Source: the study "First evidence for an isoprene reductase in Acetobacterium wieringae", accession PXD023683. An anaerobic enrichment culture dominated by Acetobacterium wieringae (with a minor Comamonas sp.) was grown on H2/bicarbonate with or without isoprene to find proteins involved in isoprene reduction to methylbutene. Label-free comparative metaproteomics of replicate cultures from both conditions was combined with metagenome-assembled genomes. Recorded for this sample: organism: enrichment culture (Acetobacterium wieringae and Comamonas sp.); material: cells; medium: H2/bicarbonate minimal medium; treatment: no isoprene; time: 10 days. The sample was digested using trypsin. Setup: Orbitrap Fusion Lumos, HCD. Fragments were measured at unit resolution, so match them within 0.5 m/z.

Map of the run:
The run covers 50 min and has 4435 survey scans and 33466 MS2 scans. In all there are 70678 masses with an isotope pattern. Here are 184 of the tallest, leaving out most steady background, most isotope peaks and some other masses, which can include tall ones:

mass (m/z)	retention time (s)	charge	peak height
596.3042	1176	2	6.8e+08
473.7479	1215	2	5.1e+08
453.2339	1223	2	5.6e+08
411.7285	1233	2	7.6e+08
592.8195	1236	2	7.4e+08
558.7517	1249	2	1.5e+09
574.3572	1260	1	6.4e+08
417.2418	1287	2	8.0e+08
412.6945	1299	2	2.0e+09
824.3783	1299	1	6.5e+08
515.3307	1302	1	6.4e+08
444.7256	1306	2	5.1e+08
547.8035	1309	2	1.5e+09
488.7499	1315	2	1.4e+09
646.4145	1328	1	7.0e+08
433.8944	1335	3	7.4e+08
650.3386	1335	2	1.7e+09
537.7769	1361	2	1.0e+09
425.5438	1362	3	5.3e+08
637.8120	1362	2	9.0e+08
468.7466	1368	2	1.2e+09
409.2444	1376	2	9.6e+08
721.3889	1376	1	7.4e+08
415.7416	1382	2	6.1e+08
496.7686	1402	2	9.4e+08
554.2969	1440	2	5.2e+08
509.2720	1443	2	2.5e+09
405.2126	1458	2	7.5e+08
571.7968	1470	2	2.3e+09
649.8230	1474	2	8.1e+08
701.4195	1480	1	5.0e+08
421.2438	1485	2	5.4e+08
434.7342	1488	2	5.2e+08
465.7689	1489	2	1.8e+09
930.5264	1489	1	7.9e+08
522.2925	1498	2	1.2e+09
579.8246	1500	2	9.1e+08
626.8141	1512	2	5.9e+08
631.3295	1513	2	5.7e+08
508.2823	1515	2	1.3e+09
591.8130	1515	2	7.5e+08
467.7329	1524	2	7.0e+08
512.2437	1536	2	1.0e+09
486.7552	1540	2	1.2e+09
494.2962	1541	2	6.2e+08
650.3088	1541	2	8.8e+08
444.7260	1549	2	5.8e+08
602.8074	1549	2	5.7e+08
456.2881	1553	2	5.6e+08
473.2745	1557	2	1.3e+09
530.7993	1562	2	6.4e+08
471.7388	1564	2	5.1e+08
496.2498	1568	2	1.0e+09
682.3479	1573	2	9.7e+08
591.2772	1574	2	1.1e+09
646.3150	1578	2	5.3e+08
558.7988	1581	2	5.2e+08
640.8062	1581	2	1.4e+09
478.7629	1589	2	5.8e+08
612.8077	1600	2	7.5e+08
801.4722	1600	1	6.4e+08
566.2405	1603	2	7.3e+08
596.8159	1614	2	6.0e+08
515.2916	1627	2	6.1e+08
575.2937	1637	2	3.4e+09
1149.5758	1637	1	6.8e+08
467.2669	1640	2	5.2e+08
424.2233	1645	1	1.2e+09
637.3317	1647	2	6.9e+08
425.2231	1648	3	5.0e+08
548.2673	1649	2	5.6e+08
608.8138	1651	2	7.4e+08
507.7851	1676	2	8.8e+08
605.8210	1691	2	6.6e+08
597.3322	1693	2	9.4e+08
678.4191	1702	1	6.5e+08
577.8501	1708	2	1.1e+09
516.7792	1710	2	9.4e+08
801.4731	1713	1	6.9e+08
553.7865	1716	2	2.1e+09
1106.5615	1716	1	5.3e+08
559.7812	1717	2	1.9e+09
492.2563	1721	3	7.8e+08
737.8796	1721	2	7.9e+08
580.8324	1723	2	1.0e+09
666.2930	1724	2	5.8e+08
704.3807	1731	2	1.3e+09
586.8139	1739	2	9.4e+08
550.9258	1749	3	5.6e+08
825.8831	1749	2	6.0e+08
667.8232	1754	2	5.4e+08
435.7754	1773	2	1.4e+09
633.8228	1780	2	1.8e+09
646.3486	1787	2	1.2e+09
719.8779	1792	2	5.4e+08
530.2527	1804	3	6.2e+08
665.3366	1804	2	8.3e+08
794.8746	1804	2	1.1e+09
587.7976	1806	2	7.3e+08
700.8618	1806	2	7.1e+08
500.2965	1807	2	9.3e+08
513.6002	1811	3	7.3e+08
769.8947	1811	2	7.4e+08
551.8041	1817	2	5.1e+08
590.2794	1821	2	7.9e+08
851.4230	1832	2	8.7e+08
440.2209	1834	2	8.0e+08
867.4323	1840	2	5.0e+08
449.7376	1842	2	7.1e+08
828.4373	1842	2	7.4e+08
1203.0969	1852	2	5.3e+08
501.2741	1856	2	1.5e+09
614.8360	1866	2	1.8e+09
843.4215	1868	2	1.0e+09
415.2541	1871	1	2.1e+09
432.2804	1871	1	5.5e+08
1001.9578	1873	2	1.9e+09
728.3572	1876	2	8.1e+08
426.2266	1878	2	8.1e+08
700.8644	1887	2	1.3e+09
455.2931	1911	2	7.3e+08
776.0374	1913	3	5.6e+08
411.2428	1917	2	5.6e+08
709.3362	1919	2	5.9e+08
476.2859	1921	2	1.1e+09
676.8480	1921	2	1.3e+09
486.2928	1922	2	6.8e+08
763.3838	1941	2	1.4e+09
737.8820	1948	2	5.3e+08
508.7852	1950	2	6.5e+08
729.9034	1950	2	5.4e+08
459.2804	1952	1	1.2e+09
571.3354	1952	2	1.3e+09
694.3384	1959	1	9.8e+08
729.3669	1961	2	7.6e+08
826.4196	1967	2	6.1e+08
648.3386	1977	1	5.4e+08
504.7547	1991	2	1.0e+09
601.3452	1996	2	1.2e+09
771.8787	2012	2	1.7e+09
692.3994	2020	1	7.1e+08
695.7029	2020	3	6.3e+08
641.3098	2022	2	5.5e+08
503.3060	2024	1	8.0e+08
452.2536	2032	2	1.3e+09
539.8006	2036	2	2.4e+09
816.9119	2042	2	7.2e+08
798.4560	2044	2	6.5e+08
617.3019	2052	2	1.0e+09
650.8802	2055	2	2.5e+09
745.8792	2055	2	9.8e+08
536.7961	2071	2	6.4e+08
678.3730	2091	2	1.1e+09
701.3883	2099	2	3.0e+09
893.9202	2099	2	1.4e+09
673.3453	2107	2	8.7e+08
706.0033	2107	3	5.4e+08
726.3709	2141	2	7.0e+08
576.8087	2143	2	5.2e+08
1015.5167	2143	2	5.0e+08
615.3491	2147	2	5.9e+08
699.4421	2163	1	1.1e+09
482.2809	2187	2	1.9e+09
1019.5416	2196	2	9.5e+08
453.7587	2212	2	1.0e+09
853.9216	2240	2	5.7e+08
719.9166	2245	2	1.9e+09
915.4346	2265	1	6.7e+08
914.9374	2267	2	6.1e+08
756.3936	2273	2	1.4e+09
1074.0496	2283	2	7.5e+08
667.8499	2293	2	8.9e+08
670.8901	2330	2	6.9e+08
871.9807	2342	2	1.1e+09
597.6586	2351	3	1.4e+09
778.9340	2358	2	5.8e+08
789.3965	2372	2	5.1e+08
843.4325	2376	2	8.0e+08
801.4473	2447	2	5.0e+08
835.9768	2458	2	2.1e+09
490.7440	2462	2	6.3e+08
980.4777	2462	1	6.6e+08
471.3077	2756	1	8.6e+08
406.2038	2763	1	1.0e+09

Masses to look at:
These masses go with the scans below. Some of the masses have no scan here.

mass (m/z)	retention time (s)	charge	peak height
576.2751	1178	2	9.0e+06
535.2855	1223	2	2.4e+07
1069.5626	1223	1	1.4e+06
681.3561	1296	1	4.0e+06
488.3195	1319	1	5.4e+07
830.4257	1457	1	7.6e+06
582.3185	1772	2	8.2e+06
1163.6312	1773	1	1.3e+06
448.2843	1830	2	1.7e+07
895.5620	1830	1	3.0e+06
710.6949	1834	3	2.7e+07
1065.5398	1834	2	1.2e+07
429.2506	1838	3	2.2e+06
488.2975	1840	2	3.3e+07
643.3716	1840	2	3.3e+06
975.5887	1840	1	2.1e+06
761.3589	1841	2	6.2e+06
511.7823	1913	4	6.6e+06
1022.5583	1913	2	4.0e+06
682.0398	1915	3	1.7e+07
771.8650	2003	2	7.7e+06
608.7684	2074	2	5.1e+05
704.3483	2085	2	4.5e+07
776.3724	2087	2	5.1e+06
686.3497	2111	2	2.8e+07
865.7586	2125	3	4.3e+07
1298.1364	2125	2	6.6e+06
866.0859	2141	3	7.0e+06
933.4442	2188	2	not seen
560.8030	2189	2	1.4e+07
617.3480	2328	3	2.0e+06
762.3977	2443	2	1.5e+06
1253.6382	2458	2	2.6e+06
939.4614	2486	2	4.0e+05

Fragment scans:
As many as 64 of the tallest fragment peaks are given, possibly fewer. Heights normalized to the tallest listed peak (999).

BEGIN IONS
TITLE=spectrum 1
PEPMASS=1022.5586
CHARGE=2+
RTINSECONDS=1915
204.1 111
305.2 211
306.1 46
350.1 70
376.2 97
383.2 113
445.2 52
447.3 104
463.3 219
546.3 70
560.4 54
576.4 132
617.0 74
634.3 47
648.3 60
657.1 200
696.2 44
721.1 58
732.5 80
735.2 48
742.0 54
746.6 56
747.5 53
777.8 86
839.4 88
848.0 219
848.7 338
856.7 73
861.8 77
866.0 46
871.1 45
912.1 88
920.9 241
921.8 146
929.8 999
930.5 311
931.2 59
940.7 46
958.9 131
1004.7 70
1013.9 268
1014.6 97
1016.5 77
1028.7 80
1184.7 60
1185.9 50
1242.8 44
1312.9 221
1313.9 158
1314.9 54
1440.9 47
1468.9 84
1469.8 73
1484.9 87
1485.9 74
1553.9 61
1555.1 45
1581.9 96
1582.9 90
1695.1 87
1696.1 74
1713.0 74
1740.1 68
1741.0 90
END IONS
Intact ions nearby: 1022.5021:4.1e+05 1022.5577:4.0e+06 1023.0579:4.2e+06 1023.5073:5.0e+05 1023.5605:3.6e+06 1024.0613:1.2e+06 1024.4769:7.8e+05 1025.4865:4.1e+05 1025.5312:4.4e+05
Peak annotations:
204.1  y2
305.2  y3
350.1  b3
376.2  y4
445.2  y5-H2O
447.3  b4
463.3  y5
560.4  b5
576.4  y6
657.1  y12²⁺
732.5  b7
848.0  y16²⁺
912.1  b17-H2O²⁺
929.8  y17²⁺
1013.9  prec-H2O²⁺
1016.5  b9
1028.7  y10
1184.7  y11
1185.9  y11 13C
1242.8  b11
1312.9  y12
1313.9  y12 13C
1440.9  a13
1468.9  b13
1469.8  b13 13C
1484.9  y14
1485.9  y14 13C
1553.9  a14
1581.9  b14
1582.9  b14 13C
1695.1  y16
1696.1  y16 13C
1740.1  b16
1741.0  b16 13C
Leading candidate: ADYPIGDKRPELILSATGK, probability 99%

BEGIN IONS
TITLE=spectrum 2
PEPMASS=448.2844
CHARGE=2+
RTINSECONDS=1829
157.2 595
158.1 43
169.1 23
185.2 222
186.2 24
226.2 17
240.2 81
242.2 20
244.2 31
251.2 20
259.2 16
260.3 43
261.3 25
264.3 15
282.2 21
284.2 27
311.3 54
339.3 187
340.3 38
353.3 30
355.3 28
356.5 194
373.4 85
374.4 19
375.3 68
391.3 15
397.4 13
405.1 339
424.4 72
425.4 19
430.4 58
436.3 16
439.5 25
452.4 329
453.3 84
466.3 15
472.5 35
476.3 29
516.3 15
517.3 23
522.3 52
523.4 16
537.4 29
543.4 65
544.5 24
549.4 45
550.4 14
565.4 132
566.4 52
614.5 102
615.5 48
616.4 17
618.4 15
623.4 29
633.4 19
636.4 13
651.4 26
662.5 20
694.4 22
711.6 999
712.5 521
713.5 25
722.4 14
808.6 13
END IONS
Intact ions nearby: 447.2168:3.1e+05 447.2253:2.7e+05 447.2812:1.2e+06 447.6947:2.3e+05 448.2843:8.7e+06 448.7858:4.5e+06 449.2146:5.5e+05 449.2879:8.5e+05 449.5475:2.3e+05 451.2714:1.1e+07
Peak annotations:
157.2  a2
185.2  b2
260.3  y2
282.2  b3
353.3  b4
355.3  y3-H2O
356.5  y7²⁺
373.4  y3
374.4  y3 13C
405.1  y8²⁺
424.4  b5
425.4  b5 13C
439.5  prec-H2O²⁺
472.5  y4
543.4  y5
544.5  y5 13C
614.5  y6
615.5  y6 13C
711.6  y7
712.5  y7 13C
Leading candidate: SPPAAVLIK, probability 99%

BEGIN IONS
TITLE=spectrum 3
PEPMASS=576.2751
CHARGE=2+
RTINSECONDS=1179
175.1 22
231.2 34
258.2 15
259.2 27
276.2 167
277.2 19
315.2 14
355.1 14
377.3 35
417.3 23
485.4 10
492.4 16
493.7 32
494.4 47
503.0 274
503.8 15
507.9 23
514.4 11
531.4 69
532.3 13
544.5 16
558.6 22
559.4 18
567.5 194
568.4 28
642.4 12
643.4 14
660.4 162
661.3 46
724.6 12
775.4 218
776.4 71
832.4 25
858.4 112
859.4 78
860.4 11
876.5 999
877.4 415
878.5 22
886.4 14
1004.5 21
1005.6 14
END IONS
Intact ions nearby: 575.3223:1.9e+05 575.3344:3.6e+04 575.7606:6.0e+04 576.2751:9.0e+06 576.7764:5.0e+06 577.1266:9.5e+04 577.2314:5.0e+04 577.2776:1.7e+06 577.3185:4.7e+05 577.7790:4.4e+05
Peak annotations:
175.1  y1
258.2  b2-H2O
259.2  b2-NH3
276.2  b2
377.3  b3
417.3  y3
492.4  b4
503.0  y8²⁺
531.4  y4
532.3  y4 13C
567.5  prec-H2O²⁺
660.4  y5
661.3  y5 13C
775.4  y6
776.4  y6 13C
832.4  b7-NH3
858.4  y7-H2O
876.5  y7
877.4  y7 13C
1004.5  y8
1005.6  y8 13C
Leading candidate: FKTDENNQR, probability 99%

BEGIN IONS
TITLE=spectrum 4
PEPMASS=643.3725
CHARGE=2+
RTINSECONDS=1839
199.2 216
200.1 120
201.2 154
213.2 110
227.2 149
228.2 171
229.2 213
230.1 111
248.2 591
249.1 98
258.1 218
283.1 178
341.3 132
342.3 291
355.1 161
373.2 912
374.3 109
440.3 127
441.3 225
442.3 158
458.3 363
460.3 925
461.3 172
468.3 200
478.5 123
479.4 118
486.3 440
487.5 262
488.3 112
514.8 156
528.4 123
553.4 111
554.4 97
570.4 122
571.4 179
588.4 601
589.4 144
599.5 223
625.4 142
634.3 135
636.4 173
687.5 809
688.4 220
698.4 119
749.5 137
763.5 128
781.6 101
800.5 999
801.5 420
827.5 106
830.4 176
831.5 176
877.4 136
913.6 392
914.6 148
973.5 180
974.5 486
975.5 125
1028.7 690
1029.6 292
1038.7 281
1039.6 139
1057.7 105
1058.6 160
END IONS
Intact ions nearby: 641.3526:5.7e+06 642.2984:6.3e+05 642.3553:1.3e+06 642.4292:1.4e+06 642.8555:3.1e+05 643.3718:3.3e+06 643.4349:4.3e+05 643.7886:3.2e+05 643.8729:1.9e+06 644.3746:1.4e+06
Peak annotations:
248.2  y2
258.1  b3
355.1  b4-H2O
373.2  b4
374.3  b4 13C
460.3  y4
461.3  y4 13C
468.3  b5-H2O
486.3  b5
570.4  y5-H2O or b11²⁺
588.4  y5
589.4  y5 13C
599.5  b6
634.3  prec-H2O²⁺
687.5  y6
688.4  y6 13C
698.4  b7
800.5  y7
801.5  y7 13C
913.6  y8
914.6  y8 13C
1028.7  y9
1029.6  y9 13C
1038.7  b10
1039.6  b10 13C
Leading candidate: SGIDIIVKPDTK, probability 99%

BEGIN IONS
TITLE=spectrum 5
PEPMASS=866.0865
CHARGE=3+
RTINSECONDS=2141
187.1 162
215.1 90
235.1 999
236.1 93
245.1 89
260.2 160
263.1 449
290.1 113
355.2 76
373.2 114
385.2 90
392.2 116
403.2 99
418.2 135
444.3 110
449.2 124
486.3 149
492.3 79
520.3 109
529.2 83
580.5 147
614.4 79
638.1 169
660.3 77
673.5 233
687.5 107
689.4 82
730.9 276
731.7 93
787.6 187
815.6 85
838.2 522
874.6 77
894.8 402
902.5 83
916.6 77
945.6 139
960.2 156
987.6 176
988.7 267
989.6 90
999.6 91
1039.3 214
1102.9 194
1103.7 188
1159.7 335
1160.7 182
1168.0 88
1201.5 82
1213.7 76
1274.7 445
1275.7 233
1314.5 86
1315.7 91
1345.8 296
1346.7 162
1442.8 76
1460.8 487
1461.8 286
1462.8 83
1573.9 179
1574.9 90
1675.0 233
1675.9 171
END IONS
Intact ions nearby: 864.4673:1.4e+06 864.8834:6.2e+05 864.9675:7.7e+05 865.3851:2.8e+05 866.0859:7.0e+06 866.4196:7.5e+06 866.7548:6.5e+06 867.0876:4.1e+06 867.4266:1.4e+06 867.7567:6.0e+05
Peak annotations:
187.1  y3²⁺
235.1  a2
245.1  b2-H2O
260.2  y2
263.1  b2
355.2  y3-H2O
373.2  y3
392.2  b3
444.3  y4
449.2  b4
492.3  a5
520.3  b5
580.5  y11²⁺
638.1  y12²⁺
660.3  b7-H2O
673.5  y13²⁺
687.5  y6
730.9  y14²⁺
787.6  y15²⁺
815.6  y7
838.2  y16²⁺
894.8  y17²⁺
916.6  y8
960.2  y18²⁺
987.6  y9
988.7  y19²⁺
1039.3  y20²⁺
1159.7  y11
1160.7  y11 13C
1168.0  y23²⁺
1274.7  y12
1275.7  y12 13C
1345.8  y13
1346.7  y13 13C
1442.8  y14-H2O
1460.8  y14
1461.8  y14 13C
1573.9  y15
1574.9  y15 13C
1675.0  y16
1675.9  y16 13C
Leading candidate: DFEGATGMITIDAN[+0.9840]GDATKNEAIIK, probability 95%

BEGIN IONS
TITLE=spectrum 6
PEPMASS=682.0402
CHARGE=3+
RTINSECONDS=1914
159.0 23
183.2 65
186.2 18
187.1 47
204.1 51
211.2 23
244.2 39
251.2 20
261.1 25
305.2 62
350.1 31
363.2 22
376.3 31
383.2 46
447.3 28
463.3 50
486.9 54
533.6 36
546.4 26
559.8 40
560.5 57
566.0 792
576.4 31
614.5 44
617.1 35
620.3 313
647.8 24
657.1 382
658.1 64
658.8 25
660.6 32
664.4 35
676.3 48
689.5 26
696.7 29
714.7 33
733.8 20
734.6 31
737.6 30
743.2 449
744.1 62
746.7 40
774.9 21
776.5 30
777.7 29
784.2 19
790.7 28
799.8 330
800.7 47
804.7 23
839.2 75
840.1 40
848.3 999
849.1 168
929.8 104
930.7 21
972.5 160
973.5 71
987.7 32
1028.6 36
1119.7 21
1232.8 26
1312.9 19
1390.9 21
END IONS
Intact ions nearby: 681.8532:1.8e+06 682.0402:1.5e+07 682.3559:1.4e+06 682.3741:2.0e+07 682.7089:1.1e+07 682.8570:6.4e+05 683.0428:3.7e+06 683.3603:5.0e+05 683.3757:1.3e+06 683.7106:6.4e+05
The same neutral mass as scan 1, in a different charge state and at about the same time. Recurring here: that scan's y4, y5, y6, y10, y12, y12²⁺, y16²⁺ and y17²⁺.
Peak annotations:
159.0  a2
186.2  y2-H2O
204.1  y2
305.2  y3
350.1  b3
376.3  y4
447.3  b4
463.3  y5
566.0  y16³⁺
576.4  y6
620.3  y17³⁺
657.1  y12²⁺
689.5  y7
714.7  y13²⁺
743.2  y14²⁺
799.8  y15²⁺
848.3  y16²⁺
929.8  y17²⁺
1028.6  y10
1312.9  y12
Leading candidate: ADYPIGDKRPELILSATGK, probability 99%

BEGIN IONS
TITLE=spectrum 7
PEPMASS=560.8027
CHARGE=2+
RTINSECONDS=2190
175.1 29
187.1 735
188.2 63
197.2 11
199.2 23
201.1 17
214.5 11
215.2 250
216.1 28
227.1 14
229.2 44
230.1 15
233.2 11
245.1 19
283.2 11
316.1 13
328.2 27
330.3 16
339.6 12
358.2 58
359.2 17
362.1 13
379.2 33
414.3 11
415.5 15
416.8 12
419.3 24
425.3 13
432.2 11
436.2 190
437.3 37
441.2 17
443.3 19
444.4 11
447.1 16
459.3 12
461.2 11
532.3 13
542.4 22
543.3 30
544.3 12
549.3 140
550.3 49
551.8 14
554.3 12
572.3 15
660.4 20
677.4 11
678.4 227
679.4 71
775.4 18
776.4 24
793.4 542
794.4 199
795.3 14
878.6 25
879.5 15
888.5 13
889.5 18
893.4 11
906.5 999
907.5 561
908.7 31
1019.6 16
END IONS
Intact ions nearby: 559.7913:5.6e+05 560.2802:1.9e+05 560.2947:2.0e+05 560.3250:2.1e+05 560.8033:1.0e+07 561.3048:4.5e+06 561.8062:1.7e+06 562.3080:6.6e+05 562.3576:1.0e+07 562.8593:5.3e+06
Peak annotations:
175.1  y1
187.1  a2
215.2  b2
328.2  b3
379.2  y3
419.3  y4-NH3
436.2  y4
437.3  y4 13C
549.3  y5
550.3  y5 13C
678.4  y6
679.4  y6 13C
776.4  y7-NH3
793.4  y7
794.4  y7 13C
906.5  y8
907.5  y8 13C
Leading candidate: TIIDEIGGFR, probability 99%

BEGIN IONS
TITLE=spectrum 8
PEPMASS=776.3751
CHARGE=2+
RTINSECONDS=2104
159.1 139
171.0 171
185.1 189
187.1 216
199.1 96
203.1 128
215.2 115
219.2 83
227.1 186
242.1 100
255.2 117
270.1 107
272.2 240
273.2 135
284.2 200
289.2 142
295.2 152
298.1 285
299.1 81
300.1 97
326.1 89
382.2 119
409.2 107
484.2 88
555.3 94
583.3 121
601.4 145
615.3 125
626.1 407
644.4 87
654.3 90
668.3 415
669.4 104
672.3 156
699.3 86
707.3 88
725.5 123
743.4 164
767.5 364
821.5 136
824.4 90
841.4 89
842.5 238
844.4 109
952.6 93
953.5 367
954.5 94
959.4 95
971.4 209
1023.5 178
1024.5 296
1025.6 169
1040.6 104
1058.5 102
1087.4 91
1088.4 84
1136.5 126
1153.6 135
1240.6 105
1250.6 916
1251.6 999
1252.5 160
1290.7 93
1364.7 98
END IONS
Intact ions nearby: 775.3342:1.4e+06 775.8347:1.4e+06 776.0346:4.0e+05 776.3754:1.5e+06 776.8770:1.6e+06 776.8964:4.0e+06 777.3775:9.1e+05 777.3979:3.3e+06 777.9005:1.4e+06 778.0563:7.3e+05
Peak annotations:
159.1  immonium W
185.1  b2-H2O
203.1  b2
284.2  b3-H2O
409.2  y3
626.1  y11²⁺
668.3  y6
669.4  y6 13C
953.5  y8
954.5  y8 13C
1024.5  y9
1025.6  y9 13C
1136.5  y10-NH3
1153.6  y10
1250.6  y11
1290.7  b12
Leading candidate: TTVPEAWVGSDFSR, probability 99%

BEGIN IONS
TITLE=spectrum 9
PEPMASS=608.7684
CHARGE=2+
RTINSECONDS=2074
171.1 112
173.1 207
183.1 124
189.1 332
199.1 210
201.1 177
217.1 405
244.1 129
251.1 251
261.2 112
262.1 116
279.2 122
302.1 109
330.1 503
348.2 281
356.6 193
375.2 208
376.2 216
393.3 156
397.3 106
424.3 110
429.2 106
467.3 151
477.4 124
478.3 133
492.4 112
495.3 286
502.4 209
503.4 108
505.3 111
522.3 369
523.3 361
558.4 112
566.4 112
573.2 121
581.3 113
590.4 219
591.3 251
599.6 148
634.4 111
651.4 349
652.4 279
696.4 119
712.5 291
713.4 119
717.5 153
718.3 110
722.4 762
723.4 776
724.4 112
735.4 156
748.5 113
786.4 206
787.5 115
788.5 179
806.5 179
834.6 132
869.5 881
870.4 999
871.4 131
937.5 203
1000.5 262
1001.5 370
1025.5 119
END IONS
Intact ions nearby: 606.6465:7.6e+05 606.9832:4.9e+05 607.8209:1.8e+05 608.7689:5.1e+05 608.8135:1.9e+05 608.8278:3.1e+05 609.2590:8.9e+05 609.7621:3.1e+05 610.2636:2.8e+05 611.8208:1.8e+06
Peak annotations:
189.1  a2
199.1  b2-H2O
217.1  b2
244.1  y2-NH3
261.2  y2
330.1  b3-H2O
348.2  b3
375.2  y4
467.3  a4
495.3  b4
505.3  y5-NH3
522.3  y5
566.4  b5
634.4  y6-NH3
651.4  y6
722.4  y7
869.5  y8
1000.5  y9
Leading candidate: DTMFAEFGGNK, probability 99%

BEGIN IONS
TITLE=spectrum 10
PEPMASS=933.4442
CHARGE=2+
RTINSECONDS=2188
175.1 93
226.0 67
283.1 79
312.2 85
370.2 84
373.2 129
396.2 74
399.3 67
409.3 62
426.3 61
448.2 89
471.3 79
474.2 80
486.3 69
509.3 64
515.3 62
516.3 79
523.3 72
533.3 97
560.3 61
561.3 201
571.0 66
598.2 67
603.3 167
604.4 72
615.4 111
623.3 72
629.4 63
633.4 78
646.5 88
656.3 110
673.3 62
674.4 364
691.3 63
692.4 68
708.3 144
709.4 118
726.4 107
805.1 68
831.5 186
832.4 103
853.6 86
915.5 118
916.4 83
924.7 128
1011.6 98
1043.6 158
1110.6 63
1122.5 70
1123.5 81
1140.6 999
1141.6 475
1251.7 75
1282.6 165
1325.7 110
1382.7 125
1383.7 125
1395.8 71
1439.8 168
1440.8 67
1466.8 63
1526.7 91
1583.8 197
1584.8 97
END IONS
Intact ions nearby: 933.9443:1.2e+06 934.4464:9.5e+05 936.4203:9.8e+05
Peak annotations:
175.1  y1
283.1  b3
312.2  a4
399.3  a5
409.3  b5-H2O
474.2  y3
523.3  b7-H2O
571.0  y9²⁺
598.2  b8
603.3  y4
604.4  y4 13C
708.3  b9-H2O
726.4  b9
831.5  y6
832.4  y6 13C
924.7  prec-H2O²⁺
1043.6  y8
1122.5  y9-H2O
1123.5  y9-NH3
1140.6  y9
1141.6  y9 13C
1251.7  y10-NH3
1325.7  y11
1382.7  y12
1383.7  y12 13C
1439.8  y13
1440.8  y13 13C
1526.7  y14
1583.8  y15
1584.8  y15 13C
Leading candidate: GPQGSGGGQPPDLDELWR, probability 99%

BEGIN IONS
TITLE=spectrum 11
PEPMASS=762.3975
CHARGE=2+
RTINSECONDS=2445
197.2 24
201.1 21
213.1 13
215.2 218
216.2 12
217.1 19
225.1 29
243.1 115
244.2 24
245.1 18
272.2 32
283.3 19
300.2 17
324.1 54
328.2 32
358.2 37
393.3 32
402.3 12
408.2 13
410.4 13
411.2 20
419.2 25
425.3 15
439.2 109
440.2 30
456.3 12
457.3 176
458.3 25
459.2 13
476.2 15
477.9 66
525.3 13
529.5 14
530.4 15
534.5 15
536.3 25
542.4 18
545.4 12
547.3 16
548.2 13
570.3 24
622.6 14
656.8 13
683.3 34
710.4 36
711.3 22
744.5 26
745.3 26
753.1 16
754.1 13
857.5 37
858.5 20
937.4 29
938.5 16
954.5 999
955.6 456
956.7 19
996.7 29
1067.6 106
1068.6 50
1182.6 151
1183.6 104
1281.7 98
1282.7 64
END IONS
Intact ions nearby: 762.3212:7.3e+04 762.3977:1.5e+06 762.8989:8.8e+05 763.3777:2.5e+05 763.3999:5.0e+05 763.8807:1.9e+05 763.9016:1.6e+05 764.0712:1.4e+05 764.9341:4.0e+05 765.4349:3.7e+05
Peak annotations:
215.2  a2
225.1  b2-H2O
243.1  b2
272.2  y2
324.1  b3-H2O
419.2  y3
439.2  b4-H2O
457.3  b4
458.3  b4 13C
477.9  y7²⁺
570.3  b5
710.4  y5
857.5  y6
858.5  y6 13C
937.4  y7-NH3
938.5  y7-NH3 13C
954.5  y7
955.6  y7 13C
1067.6  y8
1068.6  y8 13C
1182.6  y9
1183.6  y9 13C
1281.7  y10
1282.7  y10 13C
Leading candidate: EIVDIPFYQFPR, probability 99%

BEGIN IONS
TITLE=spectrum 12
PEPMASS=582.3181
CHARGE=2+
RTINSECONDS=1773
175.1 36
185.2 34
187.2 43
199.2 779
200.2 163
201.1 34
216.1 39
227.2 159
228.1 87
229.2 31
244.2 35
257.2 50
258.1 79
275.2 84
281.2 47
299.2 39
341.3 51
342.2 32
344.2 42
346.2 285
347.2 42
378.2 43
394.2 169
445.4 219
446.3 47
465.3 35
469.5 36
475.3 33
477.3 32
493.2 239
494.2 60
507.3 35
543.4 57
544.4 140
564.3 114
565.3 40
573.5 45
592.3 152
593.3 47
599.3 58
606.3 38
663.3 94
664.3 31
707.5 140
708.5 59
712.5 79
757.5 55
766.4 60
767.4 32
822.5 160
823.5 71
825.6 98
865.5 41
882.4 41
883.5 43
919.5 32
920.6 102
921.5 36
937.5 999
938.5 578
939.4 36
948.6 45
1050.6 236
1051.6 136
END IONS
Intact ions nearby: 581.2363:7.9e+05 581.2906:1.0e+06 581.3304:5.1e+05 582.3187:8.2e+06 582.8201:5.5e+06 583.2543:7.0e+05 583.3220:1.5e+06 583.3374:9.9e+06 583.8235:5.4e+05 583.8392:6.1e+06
Peak annotations:
199.2  a2
227.2  b2
257.2  y2-H2O
258.1  y2-NH3
275.2  y2
342.2  b3
346.2  y3
445.4  y4
446.3  y4 13C
544.4  y5
707.5  y6
708.5  y6 13C
822.5  y7
823.5  y7 13C
919.5  y8-H2O
920.6  y8-NH3
921.5  y8-NH3 13C
937.5  y8
938.5  y8 13C
1050.6  y9
1051.6  y9 13C
Leading candidate: IIDDYVVAQK, probability 99%

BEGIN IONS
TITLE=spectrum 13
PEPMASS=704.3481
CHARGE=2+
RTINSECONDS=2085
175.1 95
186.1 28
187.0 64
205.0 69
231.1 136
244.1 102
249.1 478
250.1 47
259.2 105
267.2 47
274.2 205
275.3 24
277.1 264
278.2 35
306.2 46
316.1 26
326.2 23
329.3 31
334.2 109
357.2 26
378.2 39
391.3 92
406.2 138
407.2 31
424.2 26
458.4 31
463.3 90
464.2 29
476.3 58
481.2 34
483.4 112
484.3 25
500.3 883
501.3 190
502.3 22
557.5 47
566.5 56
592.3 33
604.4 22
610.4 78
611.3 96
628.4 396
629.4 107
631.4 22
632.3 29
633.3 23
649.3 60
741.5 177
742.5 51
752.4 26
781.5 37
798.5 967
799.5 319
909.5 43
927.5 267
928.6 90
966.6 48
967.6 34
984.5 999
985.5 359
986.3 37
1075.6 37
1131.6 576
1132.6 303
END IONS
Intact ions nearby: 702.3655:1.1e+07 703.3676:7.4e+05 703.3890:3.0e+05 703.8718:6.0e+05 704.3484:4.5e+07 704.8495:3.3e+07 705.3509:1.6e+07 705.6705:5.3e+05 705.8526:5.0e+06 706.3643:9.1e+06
Peak annotations:
175.1  y1
249.1  a2
259.2  b2-H2O
274.2  y2
277.1  b2
406.2  b3-H2O
424.2  b3
463.3  b4-H2O
464.2  b4-H2O 13C
481.2  b4
483.4  y4-NH3
484.3  y4-NH3 13C
500.3  y4
501.3  y4 13C
566.5  y10²⁺
592.3  b5-H2O
611.3  y5-NH3
628.4  y5
629.4  y5 13C
649.3  b6-H2O
741.5  y6
742.5  y6 13C
752.4  a7
781.5  y7-NH3
798.5  y7
799.5  y7 13C
909.5  y8-H2O
927.5  y8
928.6  y8 13C
966.6  y9-H2O
984.5  y9
985.5  y9 13C
1131.6  y10
1132.6  y10 13C
Leading candidate: EFFGEGLQPEVR, probability 99%

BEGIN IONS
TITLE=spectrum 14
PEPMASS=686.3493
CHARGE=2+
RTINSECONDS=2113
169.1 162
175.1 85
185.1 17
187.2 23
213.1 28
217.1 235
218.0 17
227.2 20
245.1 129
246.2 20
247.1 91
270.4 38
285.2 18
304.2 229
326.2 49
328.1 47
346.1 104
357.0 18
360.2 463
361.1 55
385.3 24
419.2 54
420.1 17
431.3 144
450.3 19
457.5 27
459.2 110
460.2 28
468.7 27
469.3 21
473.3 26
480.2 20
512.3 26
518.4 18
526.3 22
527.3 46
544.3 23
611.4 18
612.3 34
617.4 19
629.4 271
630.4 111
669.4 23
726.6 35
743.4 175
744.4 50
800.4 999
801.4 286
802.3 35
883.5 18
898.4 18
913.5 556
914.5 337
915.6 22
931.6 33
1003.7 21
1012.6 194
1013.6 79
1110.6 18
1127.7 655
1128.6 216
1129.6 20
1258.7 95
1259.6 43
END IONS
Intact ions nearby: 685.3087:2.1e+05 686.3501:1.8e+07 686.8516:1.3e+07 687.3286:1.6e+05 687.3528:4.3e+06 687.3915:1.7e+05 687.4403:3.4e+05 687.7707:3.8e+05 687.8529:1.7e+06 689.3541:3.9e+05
Peak annotations:
175.1  y1
217.1  a2
227.2  b2-H2O
245.1  b2
304.2  y2
360.2  b3
361.1  b3 13C
419.2  y3
420.1  y3 13C
431.3  a4
459.2  b4
460.2  b4 13C
544.3  a5
629.4  y5 or b6
743.4  y6 or b7
800.4  y7
801.4  y7 13C
913.5  y8
914.5  y8 13C
1012.6  y9
1013.6  y9 13C
1127.7  y10
1128.6  y10 13C
1258.7  y11
1259.6  y11 13C
Leading candidate: IMDVLGNPIDER, probability 99%

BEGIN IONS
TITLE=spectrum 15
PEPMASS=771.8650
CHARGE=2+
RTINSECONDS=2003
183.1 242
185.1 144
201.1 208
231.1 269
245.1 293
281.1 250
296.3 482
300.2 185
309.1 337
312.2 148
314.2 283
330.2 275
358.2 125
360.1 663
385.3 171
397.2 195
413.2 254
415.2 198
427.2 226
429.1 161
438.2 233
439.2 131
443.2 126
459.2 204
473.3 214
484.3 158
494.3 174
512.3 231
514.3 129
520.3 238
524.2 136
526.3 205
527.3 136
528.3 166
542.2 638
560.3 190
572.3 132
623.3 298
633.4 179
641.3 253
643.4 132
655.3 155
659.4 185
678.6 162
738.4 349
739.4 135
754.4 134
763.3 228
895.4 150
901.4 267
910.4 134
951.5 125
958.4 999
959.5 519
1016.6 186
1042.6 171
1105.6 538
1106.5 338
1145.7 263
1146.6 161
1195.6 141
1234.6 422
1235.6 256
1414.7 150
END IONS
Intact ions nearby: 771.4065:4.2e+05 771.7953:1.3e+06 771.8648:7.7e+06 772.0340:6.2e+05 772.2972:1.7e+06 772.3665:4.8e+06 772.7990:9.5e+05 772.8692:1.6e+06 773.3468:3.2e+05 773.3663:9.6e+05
Peak annotations:
473.3  a4
484.3  b4-NH3
520.3  y4
633.4  y5
895.4  y7
910.4  b7
1042.6  y8
1414.7  y11
Leading candidate: KDEQFDFINQMK, probability 50%

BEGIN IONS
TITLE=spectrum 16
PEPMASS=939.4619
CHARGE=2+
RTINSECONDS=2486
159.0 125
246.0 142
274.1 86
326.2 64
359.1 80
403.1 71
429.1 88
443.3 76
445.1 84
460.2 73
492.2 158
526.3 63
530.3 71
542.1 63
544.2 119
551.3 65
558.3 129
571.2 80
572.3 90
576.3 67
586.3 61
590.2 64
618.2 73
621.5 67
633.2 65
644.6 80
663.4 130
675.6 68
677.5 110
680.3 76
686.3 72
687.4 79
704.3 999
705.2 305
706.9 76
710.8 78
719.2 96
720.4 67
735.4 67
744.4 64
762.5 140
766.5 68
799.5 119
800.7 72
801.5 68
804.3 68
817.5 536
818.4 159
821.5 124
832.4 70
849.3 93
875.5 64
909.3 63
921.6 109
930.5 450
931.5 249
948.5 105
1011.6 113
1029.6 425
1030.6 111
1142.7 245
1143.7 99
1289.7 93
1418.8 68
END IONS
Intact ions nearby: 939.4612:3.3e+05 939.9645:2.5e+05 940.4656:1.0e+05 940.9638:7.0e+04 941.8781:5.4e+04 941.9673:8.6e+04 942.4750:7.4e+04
Peak annotations:
246.0  a2
274.1  b2
460.2  b4
492.2  y4
571.2  b5-H2O
572.3  b5-NH3 or y10²⁺
590.2  y5-NH3
686.3  y6-H2O
687.4  y6-NH3
704.3  y6
705.2  y6 13C
799.5  y7-H2O
817.5  y7
818.4  y7 13C
821.5  a7
832.4  b7-NH3
849.3  b7
948.5  b8
1011.6  y9-H2O
1029.6  y9
1030.6  y9 13C
1142.7  y10
1143.7  y10 13C
1289.7  y11
1418.8  y12
Leading candidate: WSGEEFLVILPDTDEK, probability 99%

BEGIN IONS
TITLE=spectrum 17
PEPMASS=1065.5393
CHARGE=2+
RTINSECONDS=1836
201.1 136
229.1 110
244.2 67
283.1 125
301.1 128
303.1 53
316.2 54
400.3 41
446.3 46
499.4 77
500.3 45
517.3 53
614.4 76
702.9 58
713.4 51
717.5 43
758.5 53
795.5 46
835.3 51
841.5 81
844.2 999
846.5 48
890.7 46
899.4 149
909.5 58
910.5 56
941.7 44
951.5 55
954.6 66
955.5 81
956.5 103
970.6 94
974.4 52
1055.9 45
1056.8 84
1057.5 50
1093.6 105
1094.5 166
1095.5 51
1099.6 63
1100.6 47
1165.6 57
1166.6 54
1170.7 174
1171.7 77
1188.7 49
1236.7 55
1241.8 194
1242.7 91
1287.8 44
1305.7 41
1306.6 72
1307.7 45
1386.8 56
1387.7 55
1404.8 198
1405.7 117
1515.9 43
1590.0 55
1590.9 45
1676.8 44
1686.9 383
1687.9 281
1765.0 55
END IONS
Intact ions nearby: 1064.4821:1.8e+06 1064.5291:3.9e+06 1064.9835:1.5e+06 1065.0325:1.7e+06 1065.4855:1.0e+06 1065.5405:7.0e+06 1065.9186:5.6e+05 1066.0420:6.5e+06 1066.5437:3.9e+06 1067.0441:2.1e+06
Peak annotations:
201.1  a2
229.1  b2
244.2  y2
283.1  y3-H2O
301.1  y3
316.2  b3
400.3  y4
499.4  y5
614.4  y6
702.9  y13²⁺
713.4  y7
795.5  y15²⁺
841.5  y8
844.2  y16²⁺
951.5  y18²⁺
970.6  y9
1056.8  prec-H2O²⁺
1099.6  y10
1100.6  y10 13C
1170.7  y11
1171.7  y11 13C
1241.8  y12
1242.7  y12 13C
1386.8  y13-H2O
1404.8  y13
1405.7  y13 13C
1515.9  y14-NH3
1590.0  y15
1590.9  y15 13C
1686.9  y16
1687.9  y16 13C
Leading candidate: DLSQPGQYAAEEKVDVVGPK, probability 99%

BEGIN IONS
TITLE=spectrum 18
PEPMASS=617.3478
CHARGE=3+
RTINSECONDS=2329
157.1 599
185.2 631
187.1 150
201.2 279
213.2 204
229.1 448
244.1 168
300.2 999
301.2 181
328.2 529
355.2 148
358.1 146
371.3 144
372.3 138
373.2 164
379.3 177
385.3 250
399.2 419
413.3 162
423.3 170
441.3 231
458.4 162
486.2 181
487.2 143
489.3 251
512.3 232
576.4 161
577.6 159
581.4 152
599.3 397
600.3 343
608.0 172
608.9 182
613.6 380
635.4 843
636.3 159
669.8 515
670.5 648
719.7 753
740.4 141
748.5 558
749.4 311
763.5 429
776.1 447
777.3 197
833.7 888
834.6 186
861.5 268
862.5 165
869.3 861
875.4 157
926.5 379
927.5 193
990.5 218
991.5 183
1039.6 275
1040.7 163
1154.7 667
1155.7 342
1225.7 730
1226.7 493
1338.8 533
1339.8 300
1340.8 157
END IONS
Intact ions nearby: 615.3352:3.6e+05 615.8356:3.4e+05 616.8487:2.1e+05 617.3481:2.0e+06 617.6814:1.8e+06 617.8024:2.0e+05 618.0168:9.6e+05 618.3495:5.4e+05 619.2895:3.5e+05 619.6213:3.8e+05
Peak annotations:
157.1  a2
185.2  b2
300.2  b3
385.3  a4
413.3  b4
423.3  y3
512.3  b5
599.3  b11-H2O²⁺
613.6  y10²⁺
635.4  y5
636.3  y5 13C
669.8  y11²⁺
719.7  y12²⁺
763.5  y6
776.1  y13²⁺
833.7  y14²⁺
869.3  y15²⁺
926.5  y7
927.5  y7 13C
1039.6  y8
1040.7  y8 13C
1154.7  y9
1155.7  y9 13C
1225.7  y10
1226.7  y10 13C
1338.8  y11
1339.8  y11 13C
Leading candidate: IADLVLADLYKPDYIK, probability 99%

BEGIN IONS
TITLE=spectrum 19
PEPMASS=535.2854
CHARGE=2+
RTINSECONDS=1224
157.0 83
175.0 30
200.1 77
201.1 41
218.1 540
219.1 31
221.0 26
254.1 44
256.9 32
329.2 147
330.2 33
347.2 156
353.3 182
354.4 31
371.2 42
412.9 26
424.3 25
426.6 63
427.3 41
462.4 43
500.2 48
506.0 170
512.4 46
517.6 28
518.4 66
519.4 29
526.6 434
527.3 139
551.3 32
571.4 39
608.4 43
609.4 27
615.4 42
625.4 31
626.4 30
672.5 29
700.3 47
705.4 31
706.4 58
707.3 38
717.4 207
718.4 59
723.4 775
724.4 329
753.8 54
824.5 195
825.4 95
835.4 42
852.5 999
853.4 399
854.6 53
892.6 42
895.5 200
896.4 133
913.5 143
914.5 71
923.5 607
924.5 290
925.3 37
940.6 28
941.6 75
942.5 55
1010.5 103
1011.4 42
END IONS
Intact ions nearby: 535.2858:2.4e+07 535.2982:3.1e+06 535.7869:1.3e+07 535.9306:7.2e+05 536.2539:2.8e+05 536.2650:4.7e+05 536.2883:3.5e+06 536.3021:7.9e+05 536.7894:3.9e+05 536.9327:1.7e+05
Peak annotations:
200.1  y2-H2O
218.1  y2
254.1  b2
329.2  y3-H2O
347.2  y3
353.3  b3
354.4  b3 13C
526.6  prec-H2O²⁺
527.3  prec-NH3²⁺
551.3  b5
608.4  b6
700.3  y7-NH3
705.4  b7-H2O
706.4  b7-NH3
717.4  y7
718.4  y7 13C
723.4  b7
724.4  b7 13C
824.5  a8
835.4  b8-NH3
852.5  b8
853.4  b8 13C
895.5  y9-H2O or a9
913.5  y9
914.5  y9 13C
923.5  b9
924.5  b9 13C
Leading candidate: RPVPTGDEAK, probability 99%

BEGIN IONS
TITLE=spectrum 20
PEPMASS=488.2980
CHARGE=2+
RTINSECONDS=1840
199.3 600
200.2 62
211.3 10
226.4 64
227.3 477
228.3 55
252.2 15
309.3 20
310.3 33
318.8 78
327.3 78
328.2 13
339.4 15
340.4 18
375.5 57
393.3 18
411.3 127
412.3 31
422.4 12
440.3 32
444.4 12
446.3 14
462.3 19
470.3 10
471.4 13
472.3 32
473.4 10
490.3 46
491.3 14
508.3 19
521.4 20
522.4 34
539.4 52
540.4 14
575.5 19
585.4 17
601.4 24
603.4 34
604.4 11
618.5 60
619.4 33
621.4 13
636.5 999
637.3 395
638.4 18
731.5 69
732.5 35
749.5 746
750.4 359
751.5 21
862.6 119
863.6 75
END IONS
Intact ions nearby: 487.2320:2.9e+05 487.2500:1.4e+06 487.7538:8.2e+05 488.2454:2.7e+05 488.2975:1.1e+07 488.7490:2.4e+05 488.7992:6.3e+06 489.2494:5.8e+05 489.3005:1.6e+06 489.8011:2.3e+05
Peak annotations:
199.3  a2
227.3  b2
310.3  y2
318.8  y5²⁺
375.5  y6²⁺
411.3  y3
412.3  y3 13C
521.4  y4-H2O
522.4  y4-NH3
539.4  y4
540.4  y4 13C
618.5  y5-H2O
636.5  y5
637.3  y5 13C
731.5  y6-H2O
749.5  y6
750.4  y6 13C
862.6  y7
863.6  y7 13C
Leading candidate: IIIPQTYK, probability 95%

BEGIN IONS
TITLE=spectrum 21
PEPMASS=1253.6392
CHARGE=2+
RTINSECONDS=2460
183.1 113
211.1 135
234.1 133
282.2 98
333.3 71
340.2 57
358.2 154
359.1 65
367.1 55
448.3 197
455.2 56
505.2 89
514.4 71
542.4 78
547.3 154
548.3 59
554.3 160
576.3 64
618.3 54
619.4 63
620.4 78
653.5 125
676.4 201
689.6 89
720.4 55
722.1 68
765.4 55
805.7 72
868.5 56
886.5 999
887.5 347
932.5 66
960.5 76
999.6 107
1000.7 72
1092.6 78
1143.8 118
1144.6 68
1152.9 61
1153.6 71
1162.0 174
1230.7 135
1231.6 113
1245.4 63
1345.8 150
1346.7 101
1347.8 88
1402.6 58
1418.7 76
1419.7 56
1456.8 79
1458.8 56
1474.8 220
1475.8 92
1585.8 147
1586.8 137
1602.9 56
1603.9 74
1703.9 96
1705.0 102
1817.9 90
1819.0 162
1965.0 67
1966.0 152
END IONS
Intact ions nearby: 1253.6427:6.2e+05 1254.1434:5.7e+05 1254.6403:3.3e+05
Peak annotations:
234.1  y2
282.2  b3
333.3  y3
448.3  y4
514.4  a5
542.4  b5
547.3  y5
548.3  y5 13C
676.4  y6
689.6  b6
868.5  y8-H2O
886.5  y8
887.5  y8 13C
999.6  y9
1000.7  y9 13C
1143.8  y11
1162.0  y21²⁺
1230.7  y12
1231.6  y12 13C
1345.8  y13
1346.7  y13 13C
1402.6  b13-H2O
1456.8  y14-H2O
1474.8  y14
1475.8  y14 13C
1585.8  y15-NH3
1586.8  y15-NH3 13C
1603.9  b15-NH3
1703.9  y16
1705.0  y16 13C
1817.9  y17
1965.0  y18
Leading candidate: IAPIFFNTQEDSGSLPIEVDVSK, probability 99%

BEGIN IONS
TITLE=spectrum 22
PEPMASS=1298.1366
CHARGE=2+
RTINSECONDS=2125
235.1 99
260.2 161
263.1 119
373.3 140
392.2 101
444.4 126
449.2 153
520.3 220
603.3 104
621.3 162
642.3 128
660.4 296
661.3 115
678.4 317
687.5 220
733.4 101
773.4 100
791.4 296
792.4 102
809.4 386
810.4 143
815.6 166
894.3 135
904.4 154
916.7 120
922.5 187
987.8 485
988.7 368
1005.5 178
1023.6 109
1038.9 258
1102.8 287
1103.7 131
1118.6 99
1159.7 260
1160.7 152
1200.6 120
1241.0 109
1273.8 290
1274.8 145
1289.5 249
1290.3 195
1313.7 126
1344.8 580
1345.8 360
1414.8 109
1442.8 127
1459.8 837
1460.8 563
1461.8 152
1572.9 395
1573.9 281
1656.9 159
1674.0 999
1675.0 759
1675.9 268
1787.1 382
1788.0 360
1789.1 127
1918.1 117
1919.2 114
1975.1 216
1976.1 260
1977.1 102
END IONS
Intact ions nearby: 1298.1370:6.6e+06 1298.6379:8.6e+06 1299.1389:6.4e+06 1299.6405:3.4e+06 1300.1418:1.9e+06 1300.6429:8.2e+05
Against scan 5, the neutral mass is about 0.98 Da lighter. Recurring here: scan 5's y3, y4, y6, y7, y8, y9, y11 and y20²⁺.
Peak annotations:
235.1  a2
260.2  y2
263.1  b2
373.3  y3
392.2  b3
444.4  y4
449.2  b4
520.3  b5
603.3  b6-H2O
621.3  b6
660.4  b7-H2O
661.3  b7-H2O 13C
678.4  b7
687.5  y6
791.4  b8-H2O
792.4  b8-H2O 13C
809.4  b8
810.4  b8 13C
815.6  y7
894.3  y17²⁺
904.4  b9-H2O
916.7  y8
922.5  b9
987.8  y9
988.7  y9 13C
1005.5  b10-H2O
1023.6  b10
1038.9  y20²⁺
1102.8  y10 or y22²⁺
1118.6  b11-H2O
1159.7  y11
1160.7  y11 13C
1241.0  y24²⁺
1273.8  y12
1274.8  y12 13C
1289.5  prec-H2O²⁺
1344.8  y13
1345.8  y13 13C
1442.8  y14-NH3
1459.8  y14
1460.8  y14 13C
1572.9  y15
1573.9  y15 13C
1656.9  y16-NH3
1674.0  y16
1675.0  y16 13C
1787.1  y17
1788.0  y17 13C
1918.1  y18
1919.2  y18 13C
1975.1  y19
1976.1  y19 13C
Leading candidate: DFEGATGMITIDANGDATKNEAIIK, probability 99%

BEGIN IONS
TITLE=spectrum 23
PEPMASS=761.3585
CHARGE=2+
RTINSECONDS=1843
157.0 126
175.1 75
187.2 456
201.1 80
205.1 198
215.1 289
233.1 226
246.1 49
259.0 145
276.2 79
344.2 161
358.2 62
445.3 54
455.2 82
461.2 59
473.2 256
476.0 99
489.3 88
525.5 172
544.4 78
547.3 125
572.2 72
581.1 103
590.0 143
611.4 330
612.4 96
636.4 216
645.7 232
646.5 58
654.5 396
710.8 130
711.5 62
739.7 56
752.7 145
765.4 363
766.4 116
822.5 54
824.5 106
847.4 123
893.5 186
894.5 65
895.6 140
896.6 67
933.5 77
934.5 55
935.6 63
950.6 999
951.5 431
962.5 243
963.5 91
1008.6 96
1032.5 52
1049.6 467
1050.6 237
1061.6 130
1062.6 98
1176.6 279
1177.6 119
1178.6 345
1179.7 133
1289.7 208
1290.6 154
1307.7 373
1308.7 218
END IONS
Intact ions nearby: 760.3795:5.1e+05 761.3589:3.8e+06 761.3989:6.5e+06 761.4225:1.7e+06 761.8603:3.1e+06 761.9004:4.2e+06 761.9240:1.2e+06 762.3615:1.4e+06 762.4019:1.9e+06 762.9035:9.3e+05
Peak annotations:
205.1  a2
215.1  b2-H2O
233.1  b2
246.1  y2
344.2  y3-NH3
461.2  b4
547.3  y5
636.4  y12-H2O²⁺
645.7  y12²⁺
710.8  y13²⁺
752.7  prec-H2O²⁺
847.4  y8
962.5  y9
963.5  y9 13C
1032.5  b10
1061.6  y10
1062.6  y10 13C
1176.6  y11
1177.6  y11 13C
1289.7  y12
1290.6  y12 13C
Leading candidate: TMIDVDSNVGEDVK, probability 99%

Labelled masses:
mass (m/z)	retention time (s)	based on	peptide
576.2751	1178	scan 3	FKTDENNQR
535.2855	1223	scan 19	RPVPTGDEAK
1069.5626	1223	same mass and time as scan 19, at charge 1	RPVPTGDEAK
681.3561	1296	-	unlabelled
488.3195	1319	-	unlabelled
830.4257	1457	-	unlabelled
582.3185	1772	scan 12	IIDDYVVAQK
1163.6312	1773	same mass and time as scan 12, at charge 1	IIDDYVVAQK
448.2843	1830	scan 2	SPPAAVLIK
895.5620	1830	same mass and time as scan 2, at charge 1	SPPAAVLIK
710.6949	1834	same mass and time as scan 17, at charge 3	DLSQPGQYAAEEKVDVVGPK
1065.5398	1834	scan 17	DLSQPGQYAAEEKVDVVGPK
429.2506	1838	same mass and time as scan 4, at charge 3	SGIDIIVKPDTK
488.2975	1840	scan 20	IIIPQTYK
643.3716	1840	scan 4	SGIDIIVKPDTK
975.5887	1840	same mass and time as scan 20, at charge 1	IIIPQTYK
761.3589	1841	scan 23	TMIDVDSNVGEDVK
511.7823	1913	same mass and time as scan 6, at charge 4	ADYPIGDKRPELILSATGK
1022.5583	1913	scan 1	ADYPIGDKRPELILSATGK
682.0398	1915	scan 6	ADYPIGDKRPELILSATGK
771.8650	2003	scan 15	KDEQFDFINQMK (only a guess)
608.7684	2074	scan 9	DTMFAEFGGNK
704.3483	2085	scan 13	EFFGEGLQPEVR
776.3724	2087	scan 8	TTVPEAWVGSDFSR
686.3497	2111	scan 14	IMDVLGNPIDER
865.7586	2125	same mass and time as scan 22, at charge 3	DFEGATGMITIDANGDATKNEAIIK
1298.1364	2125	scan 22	DFEGATGMITIDANGDATKNEAIIK
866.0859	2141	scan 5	DFEGATGMITIDAN[+0.9840]GDATKNEAIIK
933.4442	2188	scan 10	GPQGSGGGQPPDLDELWR
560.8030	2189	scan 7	TIIDEIGGFR
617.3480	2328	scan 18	IADLVLADLYKPDYIK
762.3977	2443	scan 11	EIVDIPFYQFPR
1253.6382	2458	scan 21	IAPIFFNTQEDSGSLPIEVDVSK
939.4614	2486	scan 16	WSGEEFLVILPDTDEK